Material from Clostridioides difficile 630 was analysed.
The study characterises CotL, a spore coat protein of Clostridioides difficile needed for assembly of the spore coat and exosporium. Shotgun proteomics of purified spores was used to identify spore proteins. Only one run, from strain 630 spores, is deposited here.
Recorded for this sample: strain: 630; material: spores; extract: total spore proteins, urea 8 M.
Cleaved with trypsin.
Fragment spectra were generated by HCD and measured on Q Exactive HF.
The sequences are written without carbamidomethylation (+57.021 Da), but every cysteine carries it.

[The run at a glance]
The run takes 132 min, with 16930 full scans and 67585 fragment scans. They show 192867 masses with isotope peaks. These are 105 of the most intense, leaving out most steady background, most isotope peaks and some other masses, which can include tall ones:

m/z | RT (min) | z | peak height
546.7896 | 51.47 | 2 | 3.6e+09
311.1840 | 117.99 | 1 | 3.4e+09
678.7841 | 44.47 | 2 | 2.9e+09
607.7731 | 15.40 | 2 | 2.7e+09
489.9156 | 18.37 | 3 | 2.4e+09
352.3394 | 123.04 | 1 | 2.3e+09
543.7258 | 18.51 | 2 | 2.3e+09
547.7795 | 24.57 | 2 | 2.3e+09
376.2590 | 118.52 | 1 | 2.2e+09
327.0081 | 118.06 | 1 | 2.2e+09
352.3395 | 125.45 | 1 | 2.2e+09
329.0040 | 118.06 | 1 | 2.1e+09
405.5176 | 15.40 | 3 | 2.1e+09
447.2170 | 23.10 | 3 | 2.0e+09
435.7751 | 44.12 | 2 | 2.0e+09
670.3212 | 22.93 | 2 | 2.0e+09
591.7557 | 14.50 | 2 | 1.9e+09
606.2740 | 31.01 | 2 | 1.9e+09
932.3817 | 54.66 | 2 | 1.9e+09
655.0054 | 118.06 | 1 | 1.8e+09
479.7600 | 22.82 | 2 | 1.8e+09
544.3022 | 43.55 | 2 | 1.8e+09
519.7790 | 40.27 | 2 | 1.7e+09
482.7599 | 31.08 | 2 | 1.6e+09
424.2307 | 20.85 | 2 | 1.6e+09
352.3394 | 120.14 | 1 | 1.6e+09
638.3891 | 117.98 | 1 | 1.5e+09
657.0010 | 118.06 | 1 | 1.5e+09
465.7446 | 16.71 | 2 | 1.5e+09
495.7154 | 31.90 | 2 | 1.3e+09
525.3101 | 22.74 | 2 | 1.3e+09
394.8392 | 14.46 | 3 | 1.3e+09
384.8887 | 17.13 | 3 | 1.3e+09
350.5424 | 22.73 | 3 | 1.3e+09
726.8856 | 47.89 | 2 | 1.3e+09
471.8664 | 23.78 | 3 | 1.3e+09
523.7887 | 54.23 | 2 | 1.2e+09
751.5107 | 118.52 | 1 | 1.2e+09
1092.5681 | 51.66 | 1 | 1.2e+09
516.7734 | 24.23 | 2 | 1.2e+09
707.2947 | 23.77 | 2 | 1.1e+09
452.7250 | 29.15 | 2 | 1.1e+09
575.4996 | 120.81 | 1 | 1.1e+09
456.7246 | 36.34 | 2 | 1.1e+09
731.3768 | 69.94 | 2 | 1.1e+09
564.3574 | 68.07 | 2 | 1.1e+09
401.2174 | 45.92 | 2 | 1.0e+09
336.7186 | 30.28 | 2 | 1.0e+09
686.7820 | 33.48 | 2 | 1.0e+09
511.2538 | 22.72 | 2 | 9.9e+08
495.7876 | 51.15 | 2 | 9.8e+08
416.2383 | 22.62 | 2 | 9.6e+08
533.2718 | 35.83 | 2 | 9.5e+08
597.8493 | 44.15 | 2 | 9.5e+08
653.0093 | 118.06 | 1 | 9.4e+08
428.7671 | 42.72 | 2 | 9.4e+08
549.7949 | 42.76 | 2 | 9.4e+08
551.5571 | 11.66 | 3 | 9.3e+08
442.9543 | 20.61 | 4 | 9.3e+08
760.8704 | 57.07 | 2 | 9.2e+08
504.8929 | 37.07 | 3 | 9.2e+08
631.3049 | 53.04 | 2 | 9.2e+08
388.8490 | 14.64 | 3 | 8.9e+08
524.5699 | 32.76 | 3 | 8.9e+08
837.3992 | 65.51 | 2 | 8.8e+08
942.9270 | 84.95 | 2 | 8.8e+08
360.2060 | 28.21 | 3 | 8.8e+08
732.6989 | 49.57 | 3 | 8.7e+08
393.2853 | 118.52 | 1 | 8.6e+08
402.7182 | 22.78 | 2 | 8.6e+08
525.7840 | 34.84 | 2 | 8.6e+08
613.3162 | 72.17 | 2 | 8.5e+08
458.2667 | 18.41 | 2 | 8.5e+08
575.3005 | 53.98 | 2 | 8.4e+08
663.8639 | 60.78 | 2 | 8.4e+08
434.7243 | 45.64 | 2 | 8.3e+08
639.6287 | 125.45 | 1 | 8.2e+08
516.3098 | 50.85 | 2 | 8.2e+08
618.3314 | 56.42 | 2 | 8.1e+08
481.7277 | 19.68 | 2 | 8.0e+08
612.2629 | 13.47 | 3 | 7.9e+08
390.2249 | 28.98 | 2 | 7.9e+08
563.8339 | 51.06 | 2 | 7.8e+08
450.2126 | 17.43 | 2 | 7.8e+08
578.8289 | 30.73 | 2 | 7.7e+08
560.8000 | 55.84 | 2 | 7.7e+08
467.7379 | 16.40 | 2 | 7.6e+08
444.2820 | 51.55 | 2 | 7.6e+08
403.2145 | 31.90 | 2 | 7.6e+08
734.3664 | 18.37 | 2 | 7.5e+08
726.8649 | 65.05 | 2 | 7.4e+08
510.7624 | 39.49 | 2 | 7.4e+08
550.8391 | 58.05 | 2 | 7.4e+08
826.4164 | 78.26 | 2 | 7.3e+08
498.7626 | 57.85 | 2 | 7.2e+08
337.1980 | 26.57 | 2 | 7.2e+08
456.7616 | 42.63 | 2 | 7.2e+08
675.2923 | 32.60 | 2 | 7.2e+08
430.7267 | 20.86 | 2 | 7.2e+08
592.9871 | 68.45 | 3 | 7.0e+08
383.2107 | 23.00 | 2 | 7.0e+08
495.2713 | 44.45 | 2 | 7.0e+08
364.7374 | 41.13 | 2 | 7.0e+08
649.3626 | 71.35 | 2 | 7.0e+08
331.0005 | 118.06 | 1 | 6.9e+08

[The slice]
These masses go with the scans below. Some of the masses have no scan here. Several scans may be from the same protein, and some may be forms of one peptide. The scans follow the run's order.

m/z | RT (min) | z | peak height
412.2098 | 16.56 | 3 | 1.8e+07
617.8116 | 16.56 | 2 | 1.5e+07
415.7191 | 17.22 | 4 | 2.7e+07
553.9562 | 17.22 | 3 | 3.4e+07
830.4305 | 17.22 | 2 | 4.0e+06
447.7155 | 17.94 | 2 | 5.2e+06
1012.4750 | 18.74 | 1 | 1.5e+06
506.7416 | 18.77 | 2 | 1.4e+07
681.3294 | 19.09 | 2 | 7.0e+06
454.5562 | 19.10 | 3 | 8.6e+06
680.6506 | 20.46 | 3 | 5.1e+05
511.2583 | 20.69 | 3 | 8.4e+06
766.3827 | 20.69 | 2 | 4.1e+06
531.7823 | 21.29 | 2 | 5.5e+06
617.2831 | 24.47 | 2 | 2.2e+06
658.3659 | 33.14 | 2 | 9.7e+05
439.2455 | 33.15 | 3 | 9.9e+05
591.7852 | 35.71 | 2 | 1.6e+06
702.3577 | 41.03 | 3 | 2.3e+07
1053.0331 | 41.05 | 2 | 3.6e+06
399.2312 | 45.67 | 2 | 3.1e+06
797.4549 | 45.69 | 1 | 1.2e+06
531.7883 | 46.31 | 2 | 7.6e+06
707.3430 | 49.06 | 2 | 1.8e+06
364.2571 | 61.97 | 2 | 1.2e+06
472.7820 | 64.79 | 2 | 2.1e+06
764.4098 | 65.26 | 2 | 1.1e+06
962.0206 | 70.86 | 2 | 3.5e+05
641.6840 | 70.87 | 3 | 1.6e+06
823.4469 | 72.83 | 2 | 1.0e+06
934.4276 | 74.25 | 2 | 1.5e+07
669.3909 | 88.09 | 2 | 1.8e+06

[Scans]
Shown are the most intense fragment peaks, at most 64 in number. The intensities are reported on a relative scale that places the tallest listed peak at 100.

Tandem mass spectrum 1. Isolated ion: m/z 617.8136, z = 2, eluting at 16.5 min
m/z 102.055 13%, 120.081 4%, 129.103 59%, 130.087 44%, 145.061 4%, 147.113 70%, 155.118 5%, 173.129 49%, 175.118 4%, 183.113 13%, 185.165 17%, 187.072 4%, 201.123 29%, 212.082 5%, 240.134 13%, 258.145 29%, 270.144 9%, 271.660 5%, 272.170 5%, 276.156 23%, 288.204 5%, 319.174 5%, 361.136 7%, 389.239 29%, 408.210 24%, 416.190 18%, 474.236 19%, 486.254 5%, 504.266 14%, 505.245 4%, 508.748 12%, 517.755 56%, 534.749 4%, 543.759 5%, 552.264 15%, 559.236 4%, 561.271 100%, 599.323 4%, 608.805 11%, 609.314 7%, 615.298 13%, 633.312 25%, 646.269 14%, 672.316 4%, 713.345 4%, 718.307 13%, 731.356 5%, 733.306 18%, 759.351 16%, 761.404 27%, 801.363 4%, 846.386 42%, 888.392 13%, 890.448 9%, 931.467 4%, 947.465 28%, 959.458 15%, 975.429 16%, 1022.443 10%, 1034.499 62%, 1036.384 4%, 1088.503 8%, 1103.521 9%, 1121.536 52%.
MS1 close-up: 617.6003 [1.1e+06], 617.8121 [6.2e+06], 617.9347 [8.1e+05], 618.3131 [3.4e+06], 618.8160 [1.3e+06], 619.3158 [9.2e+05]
Matches:
* ISSGEKEDIEK | 99%
Peak identities: 147.11 (y1), 276.16 (y2), 389.24 (y3), 504.27 (y4), 633.31 (y5), 761.40 (y6), 890.45 (y7), 947.47 (y8), 474.24 (y8 2+), 1034.50 (y9), 517.76 (y9 2+), 1121.54 (y10), 561.27 (y10 2+), 201.12 (b2), 731.36 (b7), 846.39 (b8), 959.46 (b9), 1088.50 (b10), 129.10 (y1-H2O), 130.09 (y1-NH3), 258.15 (y2-H2O), 486.25 (y4-H2O), 615.30 (y5-H2O), 508.75 (y9-H2O 2+), 1103.52 (y10-H2O), 552.26 (y10-H2O 2+), 183.11 (b2-H2O), 270.14 (b3-H2O), 713.35 (b7-H2O), 173.13 (a2), 931.47 (a9), 608.81 (precursor-H2O 2+), 145.06 (SG internal), 187.07 (GE internal), 361.14 (SSGE internal), 102.06 (imm. E)

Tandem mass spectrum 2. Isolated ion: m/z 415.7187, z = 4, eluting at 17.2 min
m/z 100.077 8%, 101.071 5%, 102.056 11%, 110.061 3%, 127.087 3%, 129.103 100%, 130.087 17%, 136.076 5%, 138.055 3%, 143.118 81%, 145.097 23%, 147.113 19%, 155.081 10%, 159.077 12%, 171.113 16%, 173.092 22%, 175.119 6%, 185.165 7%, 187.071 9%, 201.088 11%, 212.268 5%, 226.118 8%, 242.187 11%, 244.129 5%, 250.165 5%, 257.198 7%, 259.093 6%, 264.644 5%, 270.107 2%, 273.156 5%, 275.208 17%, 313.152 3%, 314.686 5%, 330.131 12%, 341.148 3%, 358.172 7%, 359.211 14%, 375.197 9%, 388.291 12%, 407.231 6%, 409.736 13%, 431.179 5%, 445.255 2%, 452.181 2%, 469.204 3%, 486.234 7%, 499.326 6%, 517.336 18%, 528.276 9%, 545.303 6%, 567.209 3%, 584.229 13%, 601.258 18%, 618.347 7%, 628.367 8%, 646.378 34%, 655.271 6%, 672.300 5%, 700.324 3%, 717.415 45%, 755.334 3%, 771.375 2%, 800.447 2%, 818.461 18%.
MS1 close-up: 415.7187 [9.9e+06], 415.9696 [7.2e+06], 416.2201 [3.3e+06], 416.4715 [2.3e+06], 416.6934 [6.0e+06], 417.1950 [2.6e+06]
Matches:
* AVKDNQDATAEELKK | 99%
Peak identities: 147.11 (y1), 275.21 (y2), 388.29 (y3), 517.34 (y4), 646.38 (y5), 717.42 (y6), 359.21 (y6 2+), 818.46 (y7), 409.74 (y7 2+), 445.26 (y8 2+), 171.11 (b2), 528.28 (b5), 264.64 (b5 2+), 771.38 (b7), 129.10 (y1-H2O), 130.09 (y1-NH3), 257.20 (y2-H2O), 499.33 (y4-H2O), 250.17 (y4-H2O 2+), 628.37 (y5-H2O), 314.69 (y5-H2O 2+), 800.45 (y7-H2O), 143.12 (a2), 145.10 (AT-CO internal), 155.08 (AT-H2O internal), 159.08 (DA-CO internal), 173.09 (AT internal), 187.07 (DA internal), 201.09 (AE internal), 242.19 (LK internal), 244.13 (KD internal), 259.09 (EE internal), 330.13 (AEE internal), 358.17 (KDN internal), 431.18 (TAEE internal), 486.23 (KDNQ internal), 101.07 (imm. Q), 102.06 (imm. E)

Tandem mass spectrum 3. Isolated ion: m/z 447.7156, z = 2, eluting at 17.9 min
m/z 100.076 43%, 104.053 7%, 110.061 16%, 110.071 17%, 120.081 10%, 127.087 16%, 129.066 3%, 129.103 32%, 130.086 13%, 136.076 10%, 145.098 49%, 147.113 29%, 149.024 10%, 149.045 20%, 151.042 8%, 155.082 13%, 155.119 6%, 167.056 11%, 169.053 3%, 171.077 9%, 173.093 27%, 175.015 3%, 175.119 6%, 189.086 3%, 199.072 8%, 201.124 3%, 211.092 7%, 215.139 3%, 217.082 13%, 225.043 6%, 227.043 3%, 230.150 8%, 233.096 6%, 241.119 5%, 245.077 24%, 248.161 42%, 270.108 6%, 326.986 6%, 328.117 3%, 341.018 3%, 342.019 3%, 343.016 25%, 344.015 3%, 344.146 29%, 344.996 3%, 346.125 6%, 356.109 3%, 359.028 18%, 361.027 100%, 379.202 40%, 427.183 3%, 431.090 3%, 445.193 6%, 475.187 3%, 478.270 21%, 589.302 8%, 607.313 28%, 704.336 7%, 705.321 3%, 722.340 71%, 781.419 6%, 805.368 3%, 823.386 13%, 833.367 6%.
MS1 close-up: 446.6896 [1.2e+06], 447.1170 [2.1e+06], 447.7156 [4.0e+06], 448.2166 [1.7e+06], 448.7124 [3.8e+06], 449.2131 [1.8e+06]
Matches:
* ATDEVMTK | 99%
Peak identities: 147.11 (y1), 248.16 (y2), 379.20 (y3), 478.27 (y4), 607.31 (y5), 722.34 (y6), 823.39 (y7), 173.09 (b2), 129.10 (y1-H2O), 130.09 (y1-NH3), 230.15 (y2-H2O), 589.30 (y5-H2O), 704.34 (y6-H2O), 155.08 (b2-H2O), 270.11 (b3-H2O), 145.10 (a2), 189.09 (TD-CO internal), 199.07 (TD-H2O internal), 217.08 (TD internal), 233.10 (MT internal), 245.08 (DE internal), 344.15 (DEV internal), 346.13 (TDE internal), 445.19 (TDEV internal), 475.19 (DEVM internal), 104.05 (imm. M)

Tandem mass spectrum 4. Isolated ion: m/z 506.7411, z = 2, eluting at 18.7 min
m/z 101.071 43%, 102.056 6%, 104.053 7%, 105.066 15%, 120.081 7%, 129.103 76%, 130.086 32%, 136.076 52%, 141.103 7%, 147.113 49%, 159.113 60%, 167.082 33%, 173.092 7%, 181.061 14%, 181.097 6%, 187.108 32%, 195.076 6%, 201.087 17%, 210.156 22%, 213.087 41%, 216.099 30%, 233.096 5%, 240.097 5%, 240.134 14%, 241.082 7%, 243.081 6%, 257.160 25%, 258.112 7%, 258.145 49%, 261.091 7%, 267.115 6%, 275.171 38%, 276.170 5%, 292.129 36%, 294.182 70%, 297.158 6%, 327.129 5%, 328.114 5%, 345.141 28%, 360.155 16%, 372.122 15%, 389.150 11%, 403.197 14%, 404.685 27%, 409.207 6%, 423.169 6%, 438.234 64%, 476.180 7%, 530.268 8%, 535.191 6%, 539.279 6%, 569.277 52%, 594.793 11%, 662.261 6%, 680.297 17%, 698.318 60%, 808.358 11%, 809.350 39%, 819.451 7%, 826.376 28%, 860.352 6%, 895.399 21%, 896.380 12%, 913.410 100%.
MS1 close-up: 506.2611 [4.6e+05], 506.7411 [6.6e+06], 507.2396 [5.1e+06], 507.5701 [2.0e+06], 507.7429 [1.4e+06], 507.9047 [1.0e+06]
Matches:
* VSQEMYQK | 99%
Peak identities: 147.11 (y1), 275.17 (y2), 438.23 (y3), 569.28 (y4), 698.32 (y5), 826.38 (y6), 913.41 (y7), 187.11 (b2), 129.10 (y1-H2O), 130.09 (y1-NH3), 257.16 (y2-H2O), 258.15 (y2-NH3), 809.35 (y6-NH3), 404.69 (y6-H2O 2+), 895.40 (y7-H2O), 896.38 (y7-NH3), 297.16 (b3-H2O), 159.11 (a2), 216.10 (SQ internal), 233.10 (EM-CO internal), 243.08 (EM-H2O internal), 261.09 (EM internal), 292.13 (YQ internal), 327.13 (SQE-H2O internal), 345.14 (SQE internal), 389.15 (QEM internal), 423.17 (MYQ internal), 476.18 (SQEM internal), 101.07 (imm. Q), 102.06 (imm. E), 104.05 (imm. M), 136.08 (imm. Y)

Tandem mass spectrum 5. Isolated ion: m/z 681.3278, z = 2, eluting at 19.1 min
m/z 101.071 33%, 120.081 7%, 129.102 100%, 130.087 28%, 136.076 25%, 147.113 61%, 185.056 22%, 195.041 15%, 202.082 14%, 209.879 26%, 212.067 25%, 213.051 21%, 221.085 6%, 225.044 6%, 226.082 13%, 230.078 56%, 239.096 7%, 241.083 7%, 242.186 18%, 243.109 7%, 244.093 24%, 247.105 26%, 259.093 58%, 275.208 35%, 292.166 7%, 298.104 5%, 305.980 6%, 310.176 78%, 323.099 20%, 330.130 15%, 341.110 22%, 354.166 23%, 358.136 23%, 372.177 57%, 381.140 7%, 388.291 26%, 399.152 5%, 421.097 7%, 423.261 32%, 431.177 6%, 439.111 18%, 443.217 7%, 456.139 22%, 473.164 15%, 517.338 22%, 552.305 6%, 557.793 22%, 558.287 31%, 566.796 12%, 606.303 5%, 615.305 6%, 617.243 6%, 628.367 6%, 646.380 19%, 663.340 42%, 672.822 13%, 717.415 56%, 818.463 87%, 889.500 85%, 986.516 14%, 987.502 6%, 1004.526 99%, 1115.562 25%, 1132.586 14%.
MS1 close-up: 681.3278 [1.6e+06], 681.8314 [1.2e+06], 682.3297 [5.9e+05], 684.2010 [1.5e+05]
Relative to scan 2, this peptide measures about 298.20 Da lighter. The peaks in common include scan 2's y1, y2, y3, y4, y5, y6 and y7. Moved by the same mass: that scan's b5 to 230.08 (b2 here), b7 to 473.16 (b4 here).
Matches:
* DNQDATAEELKK | 99%
Peak identities: 147.11 (y1), 275.21 (y2), 388.29 (y3), 517.34 (y4), 646.38 (y5), 717.42 (y6), 818.46 (y7), 889.50 (y8), 1004.53 (y9), 1132.59 (y10), 566.80 (y10 2+), 230.08 (b2), 358.14 (b3), 473.16 (b4), 129.10 (y1-H2O), 130.09 (y1-NH3), 628.37 (y5-H2O), 986.52 (y9-H2O), 987.50 (y9-NH3), 1115.56 (y10-NH3), 557.79 (y10-H2O 2+), 558.29 (y10-NH3 2+), 615.31 (y11-NH3 2+), 212.07 (b2-H2O), 213.05 (b2-NH3), 341.11 (b3-NH3), 456.14 (b4-NH3), 202.08 (a2), 672.82 (precursor-NH3 2+), 241.08 (EE-H2O internal), 242.19 (LK internal), 243.11 (NQ internal), 244.09 (QD internal), 259.09 (EE internal), 330.13 (AEE internal), 354.17 (EEL-H2O internal), 372.18 (EEL internal), 431.18 (TAEE internal), 443.22 (AEEL internal), 101.07 (imm. Q)

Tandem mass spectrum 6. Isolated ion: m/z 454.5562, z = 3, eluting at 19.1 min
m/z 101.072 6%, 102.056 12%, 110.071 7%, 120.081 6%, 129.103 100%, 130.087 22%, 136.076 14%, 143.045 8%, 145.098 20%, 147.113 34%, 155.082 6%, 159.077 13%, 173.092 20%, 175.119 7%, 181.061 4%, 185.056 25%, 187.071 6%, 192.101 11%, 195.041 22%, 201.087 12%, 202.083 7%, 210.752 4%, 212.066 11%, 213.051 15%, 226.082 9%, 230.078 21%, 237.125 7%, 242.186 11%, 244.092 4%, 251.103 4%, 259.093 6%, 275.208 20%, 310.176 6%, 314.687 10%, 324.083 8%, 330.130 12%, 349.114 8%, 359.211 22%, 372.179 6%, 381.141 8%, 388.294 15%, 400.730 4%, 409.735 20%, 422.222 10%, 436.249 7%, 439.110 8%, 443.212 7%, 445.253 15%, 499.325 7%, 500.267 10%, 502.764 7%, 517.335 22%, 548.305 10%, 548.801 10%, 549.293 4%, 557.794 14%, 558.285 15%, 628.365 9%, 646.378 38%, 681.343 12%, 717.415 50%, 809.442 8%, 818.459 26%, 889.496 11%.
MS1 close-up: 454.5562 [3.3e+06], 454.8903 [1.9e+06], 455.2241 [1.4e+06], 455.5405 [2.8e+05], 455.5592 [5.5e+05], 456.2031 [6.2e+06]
Same neutral mass as scan 5, at another charge and at about the same time. Recurring here: that scan's y1, y2, y3, y4, y5, y6, y7 and y8.
Matches:
* DNQDATAEELKK | 99%
Peak identities: 147.11 (y1), 275.21 (y2), 388.29 (y3), 517.34 (y4), 646.38 (y5), 717.42 (y6), 359.21 (y6 2+), 818.46 (y7), 409.74 (y7 2+), 889.50 (y8), 445.25 (y8 2+), 502.76 (y9 2+), 230.08 (b2), 129.10 (y1-H2O), 130.09 (y1-NH3), 499.33 (y4-H2O), 628.37 (y5-H2O), 314.69 (y5-H2O 2+), 400.73 (y7-H2O 2+), 436.25 (y8-H2O 2+), 557.79 (y10-H2O 2+), 558.29 (y10-NH3 2+), 212.07 (b2-H2O), 213.05 (b2-NH3), 202.08 (a2), 145.10 (AT-CO internal), 155.08 (AT-H2O internal), 159.08 (DA-CO internal), 173.09 (AT internal), 187.07 (DA internal), 201.09 (AE internal), 242.19 (LK internal), 244.09 (QD internal), 259.09 (EE internal), 330.13 (AEE internal), 372.18 (EEL internal), 443.21 (AEEL internal), 101.07 (imm. Q), 102.06 (imm. E)

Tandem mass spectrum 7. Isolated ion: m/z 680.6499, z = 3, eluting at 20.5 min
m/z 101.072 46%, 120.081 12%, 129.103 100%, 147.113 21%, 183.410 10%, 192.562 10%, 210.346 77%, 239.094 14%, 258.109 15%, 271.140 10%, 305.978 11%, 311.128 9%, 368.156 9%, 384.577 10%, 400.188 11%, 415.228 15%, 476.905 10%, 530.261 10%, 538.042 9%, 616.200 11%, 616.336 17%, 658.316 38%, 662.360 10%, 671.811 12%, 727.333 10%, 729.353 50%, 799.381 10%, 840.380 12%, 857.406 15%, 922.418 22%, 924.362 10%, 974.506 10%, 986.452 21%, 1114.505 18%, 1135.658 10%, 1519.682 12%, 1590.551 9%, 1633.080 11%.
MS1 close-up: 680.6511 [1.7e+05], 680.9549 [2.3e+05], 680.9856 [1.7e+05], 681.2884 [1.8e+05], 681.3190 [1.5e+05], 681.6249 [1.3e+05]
Matches:
* AAQEQQAAQGAEQAQDNGPK | 99%
Peak identities: 147.11 (y1), 415.23 (y4), 530.26 (y5), 658.32 (y6), 729.35 (y7), 857.41 (y8), 986.45 (y9), 1114.51 (y11), 271.14 (b3), 400.19 (b4), 727.33 (b7), 129.10 (y1-H2O), 840.38 (y8-NH3), 258.11 (GAE internal), 101.07 (imm. Q)

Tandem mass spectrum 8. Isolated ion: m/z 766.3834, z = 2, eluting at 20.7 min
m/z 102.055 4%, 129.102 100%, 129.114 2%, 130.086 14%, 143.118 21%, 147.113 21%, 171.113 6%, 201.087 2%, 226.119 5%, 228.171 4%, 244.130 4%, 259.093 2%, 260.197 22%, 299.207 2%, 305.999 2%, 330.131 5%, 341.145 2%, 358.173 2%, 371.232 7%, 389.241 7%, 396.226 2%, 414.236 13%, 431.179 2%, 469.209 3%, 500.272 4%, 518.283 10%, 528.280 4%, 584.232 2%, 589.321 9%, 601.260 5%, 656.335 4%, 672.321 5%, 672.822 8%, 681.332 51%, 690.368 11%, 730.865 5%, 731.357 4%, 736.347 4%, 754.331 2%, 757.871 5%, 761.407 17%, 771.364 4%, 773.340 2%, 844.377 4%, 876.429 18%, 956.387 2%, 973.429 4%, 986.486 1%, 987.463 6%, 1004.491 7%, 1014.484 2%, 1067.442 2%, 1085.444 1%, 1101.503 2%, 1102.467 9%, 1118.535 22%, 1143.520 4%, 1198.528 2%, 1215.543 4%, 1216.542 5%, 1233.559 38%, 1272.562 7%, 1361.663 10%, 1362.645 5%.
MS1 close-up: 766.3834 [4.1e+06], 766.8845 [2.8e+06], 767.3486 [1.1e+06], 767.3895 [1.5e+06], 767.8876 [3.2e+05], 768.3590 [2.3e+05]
Relative to scan 2, this peptide measures about 128.09 Da lighter. The peaks in common include scan 2's b2, b5, b7 and y1. Shifted by that mass: that scan's y3 to 260.20 (y2 here), y4 to 389.24 (y3 here), y5 to 518.28 (y4 here), y6 to 589.32 (y5 here), y7 to 690.37 (y6 here).
Matches:
* AVKDNQDATAEELK | 99%
Peak identities: 147.11 (y1), 260.20 (y2), 389.24 (y3), 518.28 (y4), 589.32 (y5), 690.37 (y6), 761.41 (y7), 876.43 (y8), 1004.49 (y9), 1118.54 (y10), 1233.56 (y11), 1361.66 (y12), 681.33 (y12 2+), 730.87 (y13 2+), 171.11 (b2), 299.21 (b3), 414.24 (b4), 528.28 (b5), 656.34 (b6), 771.36 (b7), 1014.48 (b10), 1143.52 (b11), 1272.56 (b12), 129.10 (y1-H2O), 130.09 (y1-NH3), 371.23 (y3-H2O), 500.27 (y4-H2O), 986.49 (y9-H2O), 987.46 (y9-NH3), 1101.50 (y10-NH3), 1215.54 (y11-H2O), 1216.54 (y11-NH3), 672.32 (y12-H2O 2+), 672.82 (y12-NH3 2+), 396.23 (b4-H2O), 754.33 (b7-NH3), 143.12 (a2), 757.87 (precursor-NH3 2+), 201.09 (AE internal), 228.17 (VK internal), 244.13 (KD internal), 259.09 (EE internal), 330.13 (AEE internal), 358.17 (KDN internal), 431.18 (TAEE internal), 102.06 (imm. E)

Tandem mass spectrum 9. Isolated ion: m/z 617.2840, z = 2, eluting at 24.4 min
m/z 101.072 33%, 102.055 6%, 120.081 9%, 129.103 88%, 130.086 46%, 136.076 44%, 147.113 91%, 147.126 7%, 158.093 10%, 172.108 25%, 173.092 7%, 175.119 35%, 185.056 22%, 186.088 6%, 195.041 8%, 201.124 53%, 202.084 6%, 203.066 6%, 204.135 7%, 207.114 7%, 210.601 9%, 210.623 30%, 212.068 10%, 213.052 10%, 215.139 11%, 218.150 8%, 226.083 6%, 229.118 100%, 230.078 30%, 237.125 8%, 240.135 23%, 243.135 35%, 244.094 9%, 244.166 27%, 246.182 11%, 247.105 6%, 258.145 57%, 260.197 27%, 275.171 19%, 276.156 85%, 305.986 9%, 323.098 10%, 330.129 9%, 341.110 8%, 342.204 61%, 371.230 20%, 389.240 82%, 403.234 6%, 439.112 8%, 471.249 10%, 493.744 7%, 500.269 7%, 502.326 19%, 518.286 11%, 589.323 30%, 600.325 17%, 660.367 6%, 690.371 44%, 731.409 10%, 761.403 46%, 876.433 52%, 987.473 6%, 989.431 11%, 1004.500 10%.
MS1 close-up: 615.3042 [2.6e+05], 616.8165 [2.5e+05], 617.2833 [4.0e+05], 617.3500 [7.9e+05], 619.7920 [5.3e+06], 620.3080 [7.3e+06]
Against scan 5, the neutral mass is about 128.09 Da lighter. The peaks in common include scan 5's b2 and y1. Shifted by that mass: that scan's y3 to 260.20 (y2 here), y5 to 518.29 (y4 here), y6 to 589.32 (y5 here), y7 to 690.37 (y6 here), y8 to 761.40 (y7 here).
Matches:
* DNQDATAEELK | 99%
Peak identities: 147.11 (y1), 260.20 (y2), 389.24 (y3), 518.29 (y4), 589.32 (y5), 690.37 (y6), 761.40 (y7), 876.43 (y8), 1004.50 (y9), 230.08 (b2), 129.10 (y1-H2O), 130.09 (y1-NH3), 371.23 (y3-H2O), 500.27 (y4-H2O), 987.47 (y9-NH3), 493.74 (y9-H2O 2+), 212.07 (b2-H2O), 213.05 (b2-NH3), 341.11 (b3-NH3), 202.08 (a2), 330.13 (AEE internal), 101.07 (imm. Q), 102.06 (imm. E)

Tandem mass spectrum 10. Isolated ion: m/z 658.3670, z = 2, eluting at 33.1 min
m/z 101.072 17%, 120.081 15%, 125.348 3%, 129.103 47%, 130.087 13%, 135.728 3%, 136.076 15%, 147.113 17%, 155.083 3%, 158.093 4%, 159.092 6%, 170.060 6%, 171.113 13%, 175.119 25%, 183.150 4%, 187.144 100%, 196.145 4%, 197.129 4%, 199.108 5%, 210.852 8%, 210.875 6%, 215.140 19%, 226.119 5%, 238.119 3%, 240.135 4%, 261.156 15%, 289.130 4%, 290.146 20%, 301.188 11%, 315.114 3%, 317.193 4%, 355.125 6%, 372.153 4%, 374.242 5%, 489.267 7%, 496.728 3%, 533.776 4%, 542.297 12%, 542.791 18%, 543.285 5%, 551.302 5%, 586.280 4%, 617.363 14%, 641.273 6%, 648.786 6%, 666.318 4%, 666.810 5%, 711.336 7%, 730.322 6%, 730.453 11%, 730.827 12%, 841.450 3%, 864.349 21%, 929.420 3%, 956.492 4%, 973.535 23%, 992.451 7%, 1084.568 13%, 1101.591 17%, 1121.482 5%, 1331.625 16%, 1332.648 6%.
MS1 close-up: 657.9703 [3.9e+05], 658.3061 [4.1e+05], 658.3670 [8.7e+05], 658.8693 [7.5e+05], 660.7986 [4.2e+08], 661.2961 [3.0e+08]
Matches:
* TIQNEIKDINK | 99%
Peak identities: 147.11 (y1), 261.16 (y2), 374.24 (y3), 489.27 (y4), 617.36 (y5), 730.45 (y6), 973.54 (y8), 1101.59 (y9), 551.30 (y9 2+), 215.14 (b2), 586.28 (b5), 129.10 (y1-H2O), 130.09 (y1-NH3), 956.49 (y8-NH3), 1084.57 (y9-NH3), 542.30 (y9-H2O 2+), 542.79 (y9-NH3 2+), 197.13 (b2-H2O), 187.14 (a2), 372.15 (QNE internal), 101.07 (imm. Q)

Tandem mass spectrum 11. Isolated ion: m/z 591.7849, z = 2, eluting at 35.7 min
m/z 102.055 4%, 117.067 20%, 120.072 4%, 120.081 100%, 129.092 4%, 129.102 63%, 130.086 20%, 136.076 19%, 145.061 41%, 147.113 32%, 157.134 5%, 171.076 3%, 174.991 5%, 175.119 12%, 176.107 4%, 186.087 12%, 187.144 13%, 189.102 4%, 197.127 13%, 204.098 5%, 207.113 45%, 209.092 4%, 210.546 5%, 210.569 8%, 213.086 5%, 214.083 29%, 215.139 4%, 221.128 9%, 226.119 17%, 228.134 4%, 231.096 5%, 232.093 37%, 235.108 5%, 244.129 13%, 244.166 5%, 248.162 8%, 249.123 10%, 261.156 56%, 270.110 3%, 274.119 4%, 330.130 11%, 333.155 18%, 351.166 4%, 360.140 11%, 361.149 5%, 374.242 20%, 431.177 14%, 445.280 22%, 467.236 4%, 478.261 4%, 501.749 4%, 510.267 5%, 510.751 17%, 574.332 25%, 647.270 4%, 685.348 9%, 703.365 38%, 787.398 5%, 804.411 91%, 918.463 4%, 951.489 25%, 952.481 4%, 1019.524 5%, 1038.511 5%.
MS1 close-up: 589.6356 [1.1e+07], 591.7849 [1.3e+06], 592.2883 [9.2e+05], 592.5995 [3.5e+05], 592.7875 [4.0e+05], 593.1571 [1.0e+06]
Matches:
* SGSFTEEALNK | 99%
Peak identities: 147.11 (y1), 261.16 (y2), 374.24 (y3), 445.28 (y4), 703.37 (y6), 804.41 (y7), 1038.51 (y9), 145.06 (b2), 232.09 (b3), 129.10 (y1-H2O), 130.09 (y1-NH3), 244.13 (y2-NH3), 685.35 (y6-H2O), 467.24 (y8-H2O 2+), 510.75 (y9-H2O 2+), 214.08 (b3-H2O), 361.15 (b4-H2O), 117.07 (a2), 204.10 (a3), 207.11 (SF-CO internal), 213.09 (TE-H2O internal), 221.13 (FT-CO internal), 228.13 (LN internal), 231.10 (TE internal), 235.11 (SF internal), 249.12 (FT internal), 330.13 (EEA internal), 360.14 (TEE internal), 431.18 (TEEA internal), 102.06 (imm. E), 120.08 (imm. F)

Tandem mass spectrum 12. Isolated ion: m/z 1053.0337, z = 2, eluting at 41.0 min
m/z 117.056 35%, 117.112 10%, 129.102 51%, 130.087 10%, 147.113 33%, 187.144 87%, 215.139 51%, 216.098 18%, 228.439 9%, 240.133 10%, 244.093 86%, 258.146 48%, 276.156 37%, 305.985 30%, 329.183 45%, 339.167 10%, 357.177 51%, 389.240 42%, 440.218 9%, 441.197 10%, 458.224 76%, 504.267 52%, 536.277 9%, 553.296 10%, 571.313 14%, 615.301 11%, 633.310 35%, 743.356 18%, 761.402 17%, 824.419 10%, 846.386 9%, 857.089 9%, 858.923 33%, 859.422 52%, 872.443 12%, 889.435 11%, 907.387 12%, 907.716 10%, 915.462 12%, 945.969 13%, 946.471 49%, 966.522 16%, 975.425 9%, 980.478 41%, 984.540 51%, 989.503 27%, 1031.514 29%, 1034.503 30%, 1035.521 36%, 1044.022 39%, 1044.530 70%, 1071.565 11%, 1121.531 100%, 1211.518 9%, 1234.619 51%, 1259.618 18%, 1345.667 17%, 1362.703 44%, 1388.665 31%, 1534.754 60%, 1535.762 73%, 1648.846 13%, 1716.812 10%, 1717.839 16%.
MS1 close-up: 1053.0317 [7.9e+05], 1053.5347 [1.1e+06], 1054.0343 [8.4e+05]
Relative to scan 1, this peptide measures about 870.44 Da heavier. Recurring here: scan 1's y1, y2, y3, y4, y5, y6, y9 and y10. Shifted by that mass: that scan's b2 to 1071.57 (b10 here), b8 to 1716.81 (b16 here).
Matches:
* TLNELGDKISSGEKEDIEK | 99%
Peak identities: 147.11 (y1), 276.16 (y2), 389.24 (y3), 504.27 (y4), 633.31 (y5), 761.40 (y6), 1034.50 (y9), 1121.53 (y10), 1234.62 (y11), 1362.70 (y12), 1534.75 (y14), 824.42 (y15 2+), 945.97 (y17 2+), 215.14 (b2), 329.18 (b3), 458.22 (b4), 571.31 (b5), 743.36 (b7), 984.54 (b9), 1071.57 (b10), 1716.81 (b16), 858.92 (b16 2+), 915.46 (b17 2+), 129.10 (y1-H2O), 130.09 (y1-NH3), 258.15 (y2-H2O), 615.30 (y5-H2O), 872.44 (y7-H2O), 1345.67 (y12-NH3), 440.22 (b4-H2O), 441.20 (b4-NH3), 553.30 (b5-H2O), 966.52 (b9-H2O), 187.14 (a2), 1044.02 (precursor-H2O 2+), 1044.53 (precursor-NH3 2+), 216.10 (NE-CO internal), 244.09 (NE internal), 339.17 (LNE-H2O internal), 357.18 (LNE internal), 859.42 (b16 2+ M+1), 1535.76 (y14 M+1)

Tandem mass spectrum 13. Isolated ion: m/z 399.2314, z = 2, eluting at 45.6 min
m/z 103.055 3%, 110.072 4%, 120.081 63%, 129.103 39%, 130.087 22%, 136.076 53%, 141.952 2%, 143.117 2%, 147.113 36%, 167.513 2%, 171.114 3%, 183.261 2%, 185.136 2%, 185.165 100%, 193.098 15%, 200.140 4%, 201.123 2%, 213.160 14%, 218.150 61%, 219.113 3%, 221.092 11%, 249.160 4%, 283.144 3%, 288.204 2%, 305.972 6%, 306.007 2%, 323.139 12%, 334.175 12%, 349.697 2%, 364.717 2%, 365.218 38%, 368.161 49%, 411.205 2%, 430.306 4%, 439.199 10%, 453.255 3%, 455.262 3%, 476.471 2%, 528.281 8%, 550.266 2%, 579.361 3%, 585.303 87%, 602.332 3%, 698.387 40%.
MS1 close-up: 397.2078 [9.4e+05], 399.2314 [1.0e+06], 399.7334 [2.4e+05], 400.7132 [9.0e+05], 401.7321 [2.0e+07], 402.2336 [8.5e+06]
Matches:
* VLGYFAK | 99%
Peak identities: 147.11 (y1), 218.15 (y2), 365.22 (y3), 528.28 (y4), 585.30 (y5), 698.39 (y6), 349.70 (y6 2+), 213.16 (b2), 129.10 (y1-H2O), 130.09 (y1-NH3), 200.14 (y2-H2O), 201.12 (y2-NH3), 185.17 (a2), 143.12 (LG-CO internal), 171.11 (LG internal), 193.10 (GY-CO internal), 219.11 (FA internal), 221.09 (GY internal), 334.18 (LGY internal), 368.16 (GYF internal), 439.20 (GYFA internal), 120.08 (imm. F), 136.08 (imm. Y)

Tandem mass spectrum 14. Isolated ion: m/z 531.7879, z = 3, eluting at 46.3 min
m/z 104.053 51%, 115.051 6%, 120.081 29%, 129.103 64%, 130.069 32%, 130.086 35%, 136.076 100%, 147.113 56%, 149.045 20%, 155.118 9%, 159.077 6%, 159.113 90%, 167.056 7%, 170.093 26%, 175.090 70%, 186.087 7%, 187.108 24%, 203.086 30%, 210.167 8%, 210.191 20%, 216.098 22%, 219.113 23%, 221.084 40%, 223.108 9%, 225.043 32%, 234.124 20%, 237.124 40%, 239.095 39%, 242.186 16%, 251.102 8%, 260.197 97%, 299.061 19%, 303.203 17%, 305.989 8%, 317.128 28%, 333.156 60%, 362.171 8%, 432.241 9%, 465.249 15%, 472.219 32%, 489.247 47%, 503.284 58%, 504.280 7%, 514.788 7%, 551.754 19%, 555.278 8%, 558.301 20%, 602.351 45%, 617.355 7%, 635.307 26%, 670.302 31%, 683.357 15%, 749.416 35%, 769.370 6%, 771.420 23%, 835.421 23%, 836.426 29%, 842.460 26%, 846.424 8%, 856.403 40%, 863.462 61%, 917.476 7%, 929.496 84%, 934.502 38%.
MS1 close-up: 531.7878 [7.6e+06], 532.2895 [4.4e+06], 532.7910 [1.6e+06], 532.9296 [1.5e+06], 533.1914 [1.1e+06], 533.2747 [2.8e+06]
Matches: unidentified

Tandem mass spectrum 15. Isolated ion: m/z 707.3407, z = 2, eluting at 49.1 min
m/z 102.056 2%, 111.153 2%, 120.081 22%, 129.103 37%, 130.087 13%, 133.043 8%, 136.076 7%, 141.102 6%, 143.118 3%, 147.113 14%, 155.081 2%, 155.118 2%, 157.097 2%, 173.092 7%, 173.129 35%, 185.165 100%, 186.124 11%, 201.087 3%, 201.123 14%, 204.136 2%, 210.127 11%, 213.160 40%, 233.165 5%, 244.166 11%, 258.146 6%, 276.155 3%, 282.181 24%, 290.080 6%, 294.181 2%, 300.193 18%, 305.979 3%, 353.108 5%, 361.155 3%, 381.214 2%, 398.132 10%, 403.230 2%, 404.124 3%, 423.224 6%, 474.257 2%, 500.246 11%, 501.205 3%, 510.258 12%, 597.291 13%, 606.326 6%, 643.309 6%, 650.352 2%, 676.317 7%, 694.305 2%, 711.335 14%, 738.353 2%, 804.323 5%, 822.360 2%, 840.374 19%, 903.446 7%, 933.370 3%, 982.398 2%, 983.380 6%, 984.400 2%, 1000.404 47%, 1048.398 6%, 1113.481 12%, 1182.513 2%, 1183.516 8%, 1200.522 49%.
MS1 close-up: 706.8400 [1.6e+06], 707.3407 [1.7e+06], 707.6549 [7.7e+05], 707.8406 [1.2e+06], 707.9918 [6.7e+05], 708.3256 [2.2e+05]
Matches:
* VISICENSSFEK as its M+1 isotope | 99%
Peak identities: 147.11 (y1), 276.16 (y2), 423.22 (y3), 510.26 (y4), 597.29 (y5), 711.34 (y6), 840.37 (y7), 1000.40 (y8), 1113.48 (y9), 1200.52 (y10), 213.16 (b2), 300.19 (b3), 129.10 (y1-H2O), 130.09 (y1-NH3), 258.15 (y2-H2O), 694.31 (y6-NH3), 822.36 (y7-H2O), 982.40 (y8-H2O), 983.38 (y8-NH3), 1182.51 (y10-H2O), 282.18 (b3-H2O), 185.17 (a2), 173.13 (IS-CO internal), 201.12 (IS internal), 290.08 (CE internal), 361.16 (SIC internal), 404.12 (CEN internal), 102.06 (imm. E), 120.08 (imm. F), 133.04 (imm. C(cam)), 1183.52 (y10-H2O M+1)

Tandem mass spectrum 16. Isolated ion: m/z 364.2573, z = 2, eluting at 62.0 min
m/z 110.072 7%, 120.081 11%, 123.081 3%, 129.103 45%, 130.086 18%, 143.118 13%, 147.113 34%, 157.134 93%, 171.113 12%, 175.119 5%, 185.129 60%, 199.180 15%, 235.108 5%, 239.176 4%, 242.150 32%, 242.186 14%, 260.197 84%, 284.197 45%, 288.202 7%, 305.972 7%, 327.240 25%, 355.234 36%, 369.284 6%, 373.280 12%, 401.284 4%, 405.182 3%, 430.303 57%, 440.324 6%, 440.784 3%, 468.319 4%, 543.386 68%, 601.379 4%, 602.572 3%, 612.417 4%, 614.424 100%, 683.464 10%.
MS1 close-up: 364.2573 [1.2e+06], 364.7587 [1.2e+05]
Matches:
* IAIGILK | 95%
Peak identities: 147.11 (y1), 260.20 (y2), 373.28 (y3), 430.30 (y4), 543.39 (y5), 614.42 (y6), 185.13 (b2), 355.23 (b4), 468.32 (b5), 129.10 (y1-H2O), 130.09 (y1-NH3), 242.19 (y2-H2O), 157.13 (a2), 327.24 (a4), 440.32 (a5), 143.12 (IG-CO internal), 171.11 (IG internal), 242.15 (AIG internal), 284.20 (IGI internal)

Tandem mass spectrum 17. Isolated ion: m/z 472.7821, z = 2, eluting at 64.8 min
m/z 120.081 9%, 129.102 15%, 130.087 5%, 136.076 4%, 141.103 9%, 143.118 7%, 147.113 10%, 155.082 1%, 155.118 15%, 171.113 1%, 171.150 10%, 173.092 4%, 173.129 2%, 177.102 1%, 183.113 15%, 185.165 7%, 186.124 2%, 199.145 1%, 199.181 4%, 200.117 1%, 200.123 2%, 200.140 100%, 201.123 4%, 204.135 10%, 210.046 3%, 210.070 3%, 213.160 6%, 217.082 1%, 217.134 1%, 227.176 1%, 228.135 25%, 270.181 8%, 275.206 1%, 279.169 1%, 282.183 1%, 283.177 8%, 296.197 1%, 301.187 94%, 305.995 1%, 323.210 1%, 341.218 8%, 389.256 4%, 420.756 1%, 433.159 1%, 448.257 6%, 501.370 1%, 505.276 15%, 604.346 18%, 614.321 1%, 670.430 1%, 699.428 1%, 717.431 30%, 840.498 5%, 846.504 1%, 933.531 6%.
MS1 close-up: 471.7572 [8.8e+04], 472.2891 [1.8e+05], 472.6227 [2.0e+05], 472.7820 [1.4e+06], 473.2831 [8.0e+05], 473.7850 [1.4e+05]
Matches:
* NILVGFPGK | 99%
Peak identities: 147.11 (y1), 204.14 (y2), 301.19 (y3), 448.26 (y4), 505.28 (y5), 604.35 (y6), 717.43 (y7), 228.14 (b2), 341.22 (b3), 129.10 (y1-H2O), 130.09 (y1-NH3), 186.12 (y2-H2O), 283.18 (y3-H2O), 323.21 (b3-H2O), 200.14 (a2), 155.08 (PG internal), 185.17 (LV-CO internal), 199.18 (IL-CO internal), 213.16 (LV internal), 227.18 (IL internal), 270.18 (LVG internal), 120.08 (imm. F)

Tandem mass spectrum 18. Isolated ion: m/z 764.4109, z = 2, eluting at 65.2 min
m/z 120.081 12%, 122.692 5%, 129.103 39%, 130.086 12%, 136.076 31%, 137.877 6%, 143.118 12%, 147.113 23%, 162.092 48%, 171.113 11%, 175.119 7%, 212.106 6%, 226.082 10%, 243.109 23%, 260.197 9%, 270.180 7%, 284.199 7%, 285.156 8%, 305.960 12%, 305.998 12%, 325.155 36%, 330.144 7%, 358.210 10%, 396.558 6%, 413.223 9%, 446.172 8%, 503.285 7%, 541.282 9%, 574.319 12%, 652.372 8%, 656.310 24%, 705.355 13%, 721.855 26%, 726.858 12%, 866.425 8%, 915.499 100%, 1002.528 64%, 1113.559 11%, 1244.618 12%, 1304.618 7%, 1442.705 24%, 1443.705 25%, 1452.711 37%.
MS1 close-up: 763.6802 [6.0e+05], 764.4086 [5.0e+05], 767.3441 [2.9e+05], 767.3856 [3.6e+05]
Matches:
* LGINQSPIMAQDIK | 99%
Peak identities: 147.11 (y1), 260.20 (y2), 503.29 (y4), 574.32 (y5), 705.36 (y6), 915.50 (y8), 1002.53 (y9), 1244.62 (y11), 171.11 (b2), 284.20 (b3), 129.10 (y1-H2O), 130.09 (y1-NH3), 1113.56 (y10-NH3), 143.12 (a2), 285.16 (GIN internal), 330.14 (NQS internal), 413.22 (PIMA internal), 446.17 (MAQD internal), 541.28 (PIMAQ internal), 656.31 (PIMAQD internal)

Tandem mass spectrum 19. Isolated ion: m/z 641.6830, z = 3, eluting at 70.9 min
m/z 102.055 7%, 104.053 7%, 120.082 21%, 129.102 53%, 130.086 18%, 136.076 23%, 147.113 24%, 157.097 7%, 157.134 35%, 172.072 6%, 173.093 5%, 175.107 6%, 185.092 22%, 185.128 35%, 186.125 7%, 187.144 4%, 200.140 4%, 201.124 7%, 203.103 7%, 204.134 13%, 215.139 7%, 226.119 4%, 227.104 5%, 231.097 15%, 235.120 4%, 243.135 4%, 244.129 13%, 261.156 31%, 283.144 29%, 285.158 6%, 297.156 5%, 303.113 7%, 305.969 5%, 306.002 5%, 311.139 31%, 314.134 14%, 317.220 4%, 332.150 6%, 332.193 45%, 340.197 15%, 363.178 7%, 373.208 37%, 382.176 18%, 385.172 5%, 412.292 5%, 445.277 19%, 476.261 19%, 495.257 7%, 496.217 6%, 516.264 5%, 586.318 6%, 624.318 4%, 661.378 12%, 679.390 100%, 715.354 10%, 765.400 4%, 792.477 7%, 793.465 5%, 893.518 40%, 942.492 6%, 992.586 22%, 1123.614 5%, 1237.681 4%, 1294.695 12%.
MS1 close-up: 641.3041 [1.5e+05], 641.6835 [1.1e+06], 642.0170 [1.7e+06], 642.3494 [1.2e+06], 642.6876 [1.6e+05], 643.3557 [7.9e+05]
Matches:
* IATTEIGNMVTIPHGAIGK | 99%
Peak identities: 147.11 (y1), 204.13 (y2), 317.22 (y3), 445.28 (y5), 679.39 (y7), 340.20 (y7 2+), 792.48 (y8), 893.52 (y9), 992.59 (y10), 1123.61 (y11), 1237.68 (y12), 1294.70 (y13), 185.13 (b2), 516.26 (b5), 129.10 (y1-H2O), 130.09 (y1-NH3), 186.13 (y2-H2O), 157.13 (a2), 285.16 (IGN internal), 303.11 (GNM internal), 363.18 (PHGA internal), 476.26 (PHGAI internal), 102.06 (imm. E), 104.05 (imm. M)

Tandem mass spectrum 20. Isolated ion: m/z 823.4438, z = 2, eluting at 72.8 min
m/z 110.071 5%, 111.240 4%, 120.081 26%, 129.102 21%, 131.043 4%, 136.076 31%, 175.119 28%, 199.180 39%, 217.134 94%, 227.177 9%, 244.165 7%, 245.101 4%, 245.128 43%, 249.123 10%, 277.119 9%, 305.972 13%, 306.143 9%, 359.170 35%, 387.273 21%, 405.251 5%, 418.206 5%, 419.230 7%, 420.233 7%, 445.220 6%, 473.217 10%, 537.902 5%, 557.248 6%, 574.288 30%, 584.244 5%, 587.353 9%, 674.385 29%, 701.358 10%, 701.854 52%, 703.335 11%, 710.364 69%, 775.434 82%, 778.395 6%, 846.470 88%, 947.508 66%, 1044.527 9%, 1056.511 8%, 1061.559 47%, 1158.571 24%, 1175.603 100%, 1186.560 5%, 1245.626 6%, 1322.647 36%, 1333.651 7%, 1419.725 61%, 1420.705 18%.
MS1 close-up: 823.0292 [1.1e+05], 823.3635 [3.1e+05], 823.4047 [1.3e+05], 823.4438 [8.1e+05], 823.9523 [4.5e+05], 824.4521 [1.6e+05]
Matches:
* LIPFNNTATSAELVR | 90%
Peak identities: 175.12 (y1), 387.27 (y3), 587.35 (y5), 674.39 (y6), 775.43 (y7), 846.47 (y8), 947.51 (y9), 1061.56 (y10), 1175.60 (y11), 1419.73 (y13), 710.36 (y13 2+), 227.18 (b2), 1044.53 (y10-NH3), 1158.57 (y11-NH3), 701.36 (y13-H2O 2+), 701.85 (y13-NH3 2+), 199.18 (a2), 217.13 (PF-CO internal), 245.13 (PF internal), 359.17 (PFN internal), 473.22 (PFNN internal), 120.08 (imm. F)

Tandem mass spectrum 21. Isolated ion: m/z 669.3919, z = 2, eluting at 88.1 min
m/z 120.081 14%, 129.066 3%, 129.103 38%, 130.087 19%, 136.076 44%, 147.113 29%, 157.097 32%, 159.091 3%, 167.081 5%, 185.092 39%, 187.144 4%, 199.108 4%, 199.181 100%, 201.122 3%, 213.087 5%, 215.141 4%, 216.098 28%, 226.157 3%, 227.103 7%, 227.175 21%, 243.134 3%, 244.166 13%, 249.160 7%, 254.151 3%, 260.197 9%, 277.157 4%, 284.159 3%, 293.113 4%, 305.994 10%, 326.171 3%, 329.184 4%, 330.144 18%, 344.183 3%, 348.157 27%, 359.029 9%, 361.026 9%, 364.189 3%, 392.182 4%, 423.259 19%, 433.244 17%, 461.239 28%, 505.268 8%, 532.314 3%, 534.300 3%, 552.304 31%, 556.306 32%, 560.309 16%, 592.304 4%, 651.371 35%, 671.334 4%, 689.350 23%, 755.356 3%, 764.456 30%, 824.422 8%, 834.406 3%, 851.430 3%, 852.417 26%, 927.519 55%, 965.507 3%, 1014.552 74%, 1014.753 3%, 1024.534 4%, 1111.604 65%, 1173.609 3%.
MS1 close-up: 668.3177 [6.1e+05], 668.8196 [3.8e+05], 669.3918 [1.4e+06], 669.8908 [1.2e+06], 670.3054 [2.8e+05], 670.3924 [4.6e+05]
Matches:
* IIPSYLVEYIK | 99%
Peak identities: 147.11 (y1), 260.20 (y2), 423.26 (y3), 552.30 (y4), 651.37 (y5), 764.46 (y6), 927.52 (y7), 1014.55 (y8), 1111.60 (y9), 556.31 (y9 2+), 227.18 (b2), 129.10 (y1-H2O), 130.09 (y1-NH3), 199.18 (a2), 157.10 (PS-CO internal), 167.08 (PS-H2O internal), 185.09 (PS internal), 249.16 (YL-CO internal), 277.16 (YL internal), 293.11 (EY internal), 330.14 (PSY-H2O internal), 348.16 (PSY internal), 364.19 (SYL internal), 392.18 (VEY internal), 461.24 (IPSY internal), 505.27 (YLVE internal), 560.31 (PSYLV internal), 689.35 (PSYLVE internal), 136.08 (imm. Y)

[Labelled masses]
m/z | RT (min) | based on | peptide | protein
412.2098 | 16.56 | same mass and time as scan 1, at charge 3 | ISSGEKEDIEK | dnaK
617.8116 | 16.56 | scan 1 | ISSGEKEDIEK | dnaK
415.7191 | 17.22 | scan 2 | AVKDNQDATAEELKK | dnaK
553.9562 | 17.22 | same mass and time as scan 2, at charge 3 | AVKDNQDATAEELKK | dnaK
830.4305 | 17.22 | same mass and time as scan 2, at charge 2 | AVKDNQDATAEELKK | dnaK
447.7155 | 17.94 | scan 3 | ATDEVMTK | dnaK
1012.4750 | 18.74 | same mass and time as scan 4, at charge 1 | VSQEMYQK | dnaK
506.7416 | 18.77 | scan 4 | VSQEMYQK | dnaK
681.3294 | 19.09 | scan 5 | DNQDATAEELKK | dnaK
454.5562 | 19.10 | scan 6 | DNQDATAEELKK | dnaK
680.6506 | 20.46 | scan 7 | AAQEQQAAQGAEQAQDNGPK | dnaK
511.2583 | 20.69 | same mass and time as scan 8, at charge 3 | AVKDNQDATAEELK | dnaK
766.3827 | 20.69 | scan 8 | AVKDNQDATAEELK | dnaK
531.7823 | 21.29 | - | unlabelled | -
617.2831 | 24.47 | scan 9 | DNQDATAEELK | dnaK
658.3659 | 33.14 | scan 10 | TIQNEIKDINK | Transcription antiterminator, PTS operon regulator (Q185E2)
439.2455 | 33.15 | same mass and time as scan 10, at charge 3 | TIQNEIKDINK | Transcription antiterminator, PTS operon regulator (Q185E2)
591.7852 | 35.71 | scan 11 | SGSFTEEALNK | pheA
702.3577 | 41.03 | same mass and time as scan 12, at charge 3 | TLNELGDKISSGEKEDIEK | dnaK
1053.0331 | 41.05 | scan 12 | TLNELGDKISSGEKEDIEK | dnaK
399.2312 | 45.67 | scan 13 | VLGYFAK | pheA
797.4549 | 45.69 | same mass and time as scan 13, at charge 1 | VLGYFAK | pheA
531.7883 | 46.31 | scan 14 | unlabelled | -
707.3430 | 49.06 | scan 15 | VISICENSSFEK as its M+1 isotope | Transcription antiterminator, PTS operon regulator (Q185E2)
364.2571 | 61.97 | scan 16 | IAIGILK | Transcription antiterminator, PTS operon regulator (Q185E2)
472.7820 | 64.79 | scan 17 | NILVGFPGK | pheA
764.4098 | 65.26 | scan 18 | LGINQSPIMAQDIK | Transcription antiterminator, PTS operon regulator (Q185E2)
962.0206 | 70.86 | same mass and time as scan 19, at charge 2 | IATTEIGNMVTIPHGAIGK | Transcription antiterminator, PTS operon regulator (Q185E2)
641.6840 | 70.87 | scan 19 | IATTEIGNMVTIPHGAIGK | Transcription antiterminator, PTS operon regulator (Q185E2)
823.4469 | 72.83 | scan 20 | LIPFNNTATSAELVR | pheA
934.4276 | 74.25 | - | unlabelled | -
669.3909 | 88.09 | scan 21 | IIPSYLVEYIK | Transcription antiterminator, PTS operon regulator (Q185E2)

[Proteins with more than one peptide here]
- Scans 1, 2, 3, 4, 5, 6, 7, 8, 9 and 12: 9 peptides of Chaperone protein DnaK (dnaK, Q182E8). These scans cover residues 521-539, 546-568 and 572-599 of its 615 residues.
- Scans 10, 15, 16, 18, 19 and 21: 6 peptides of Transcription antiterminator, PTS operon regulator (CD630_22710, Q185E2). These scans cover residues 38-48, 294-307, 393-403, 502-520, 526-532 and 575-586 of its 592 residues.
- Scans 11, 13, 17 and 20: 4 peptides of Bifunctional chorismate mutase/prephenate dehydratase (pheA, Q187E6). These scans cover residues 126-145, 248-262 and 332-338 of its 398 residues.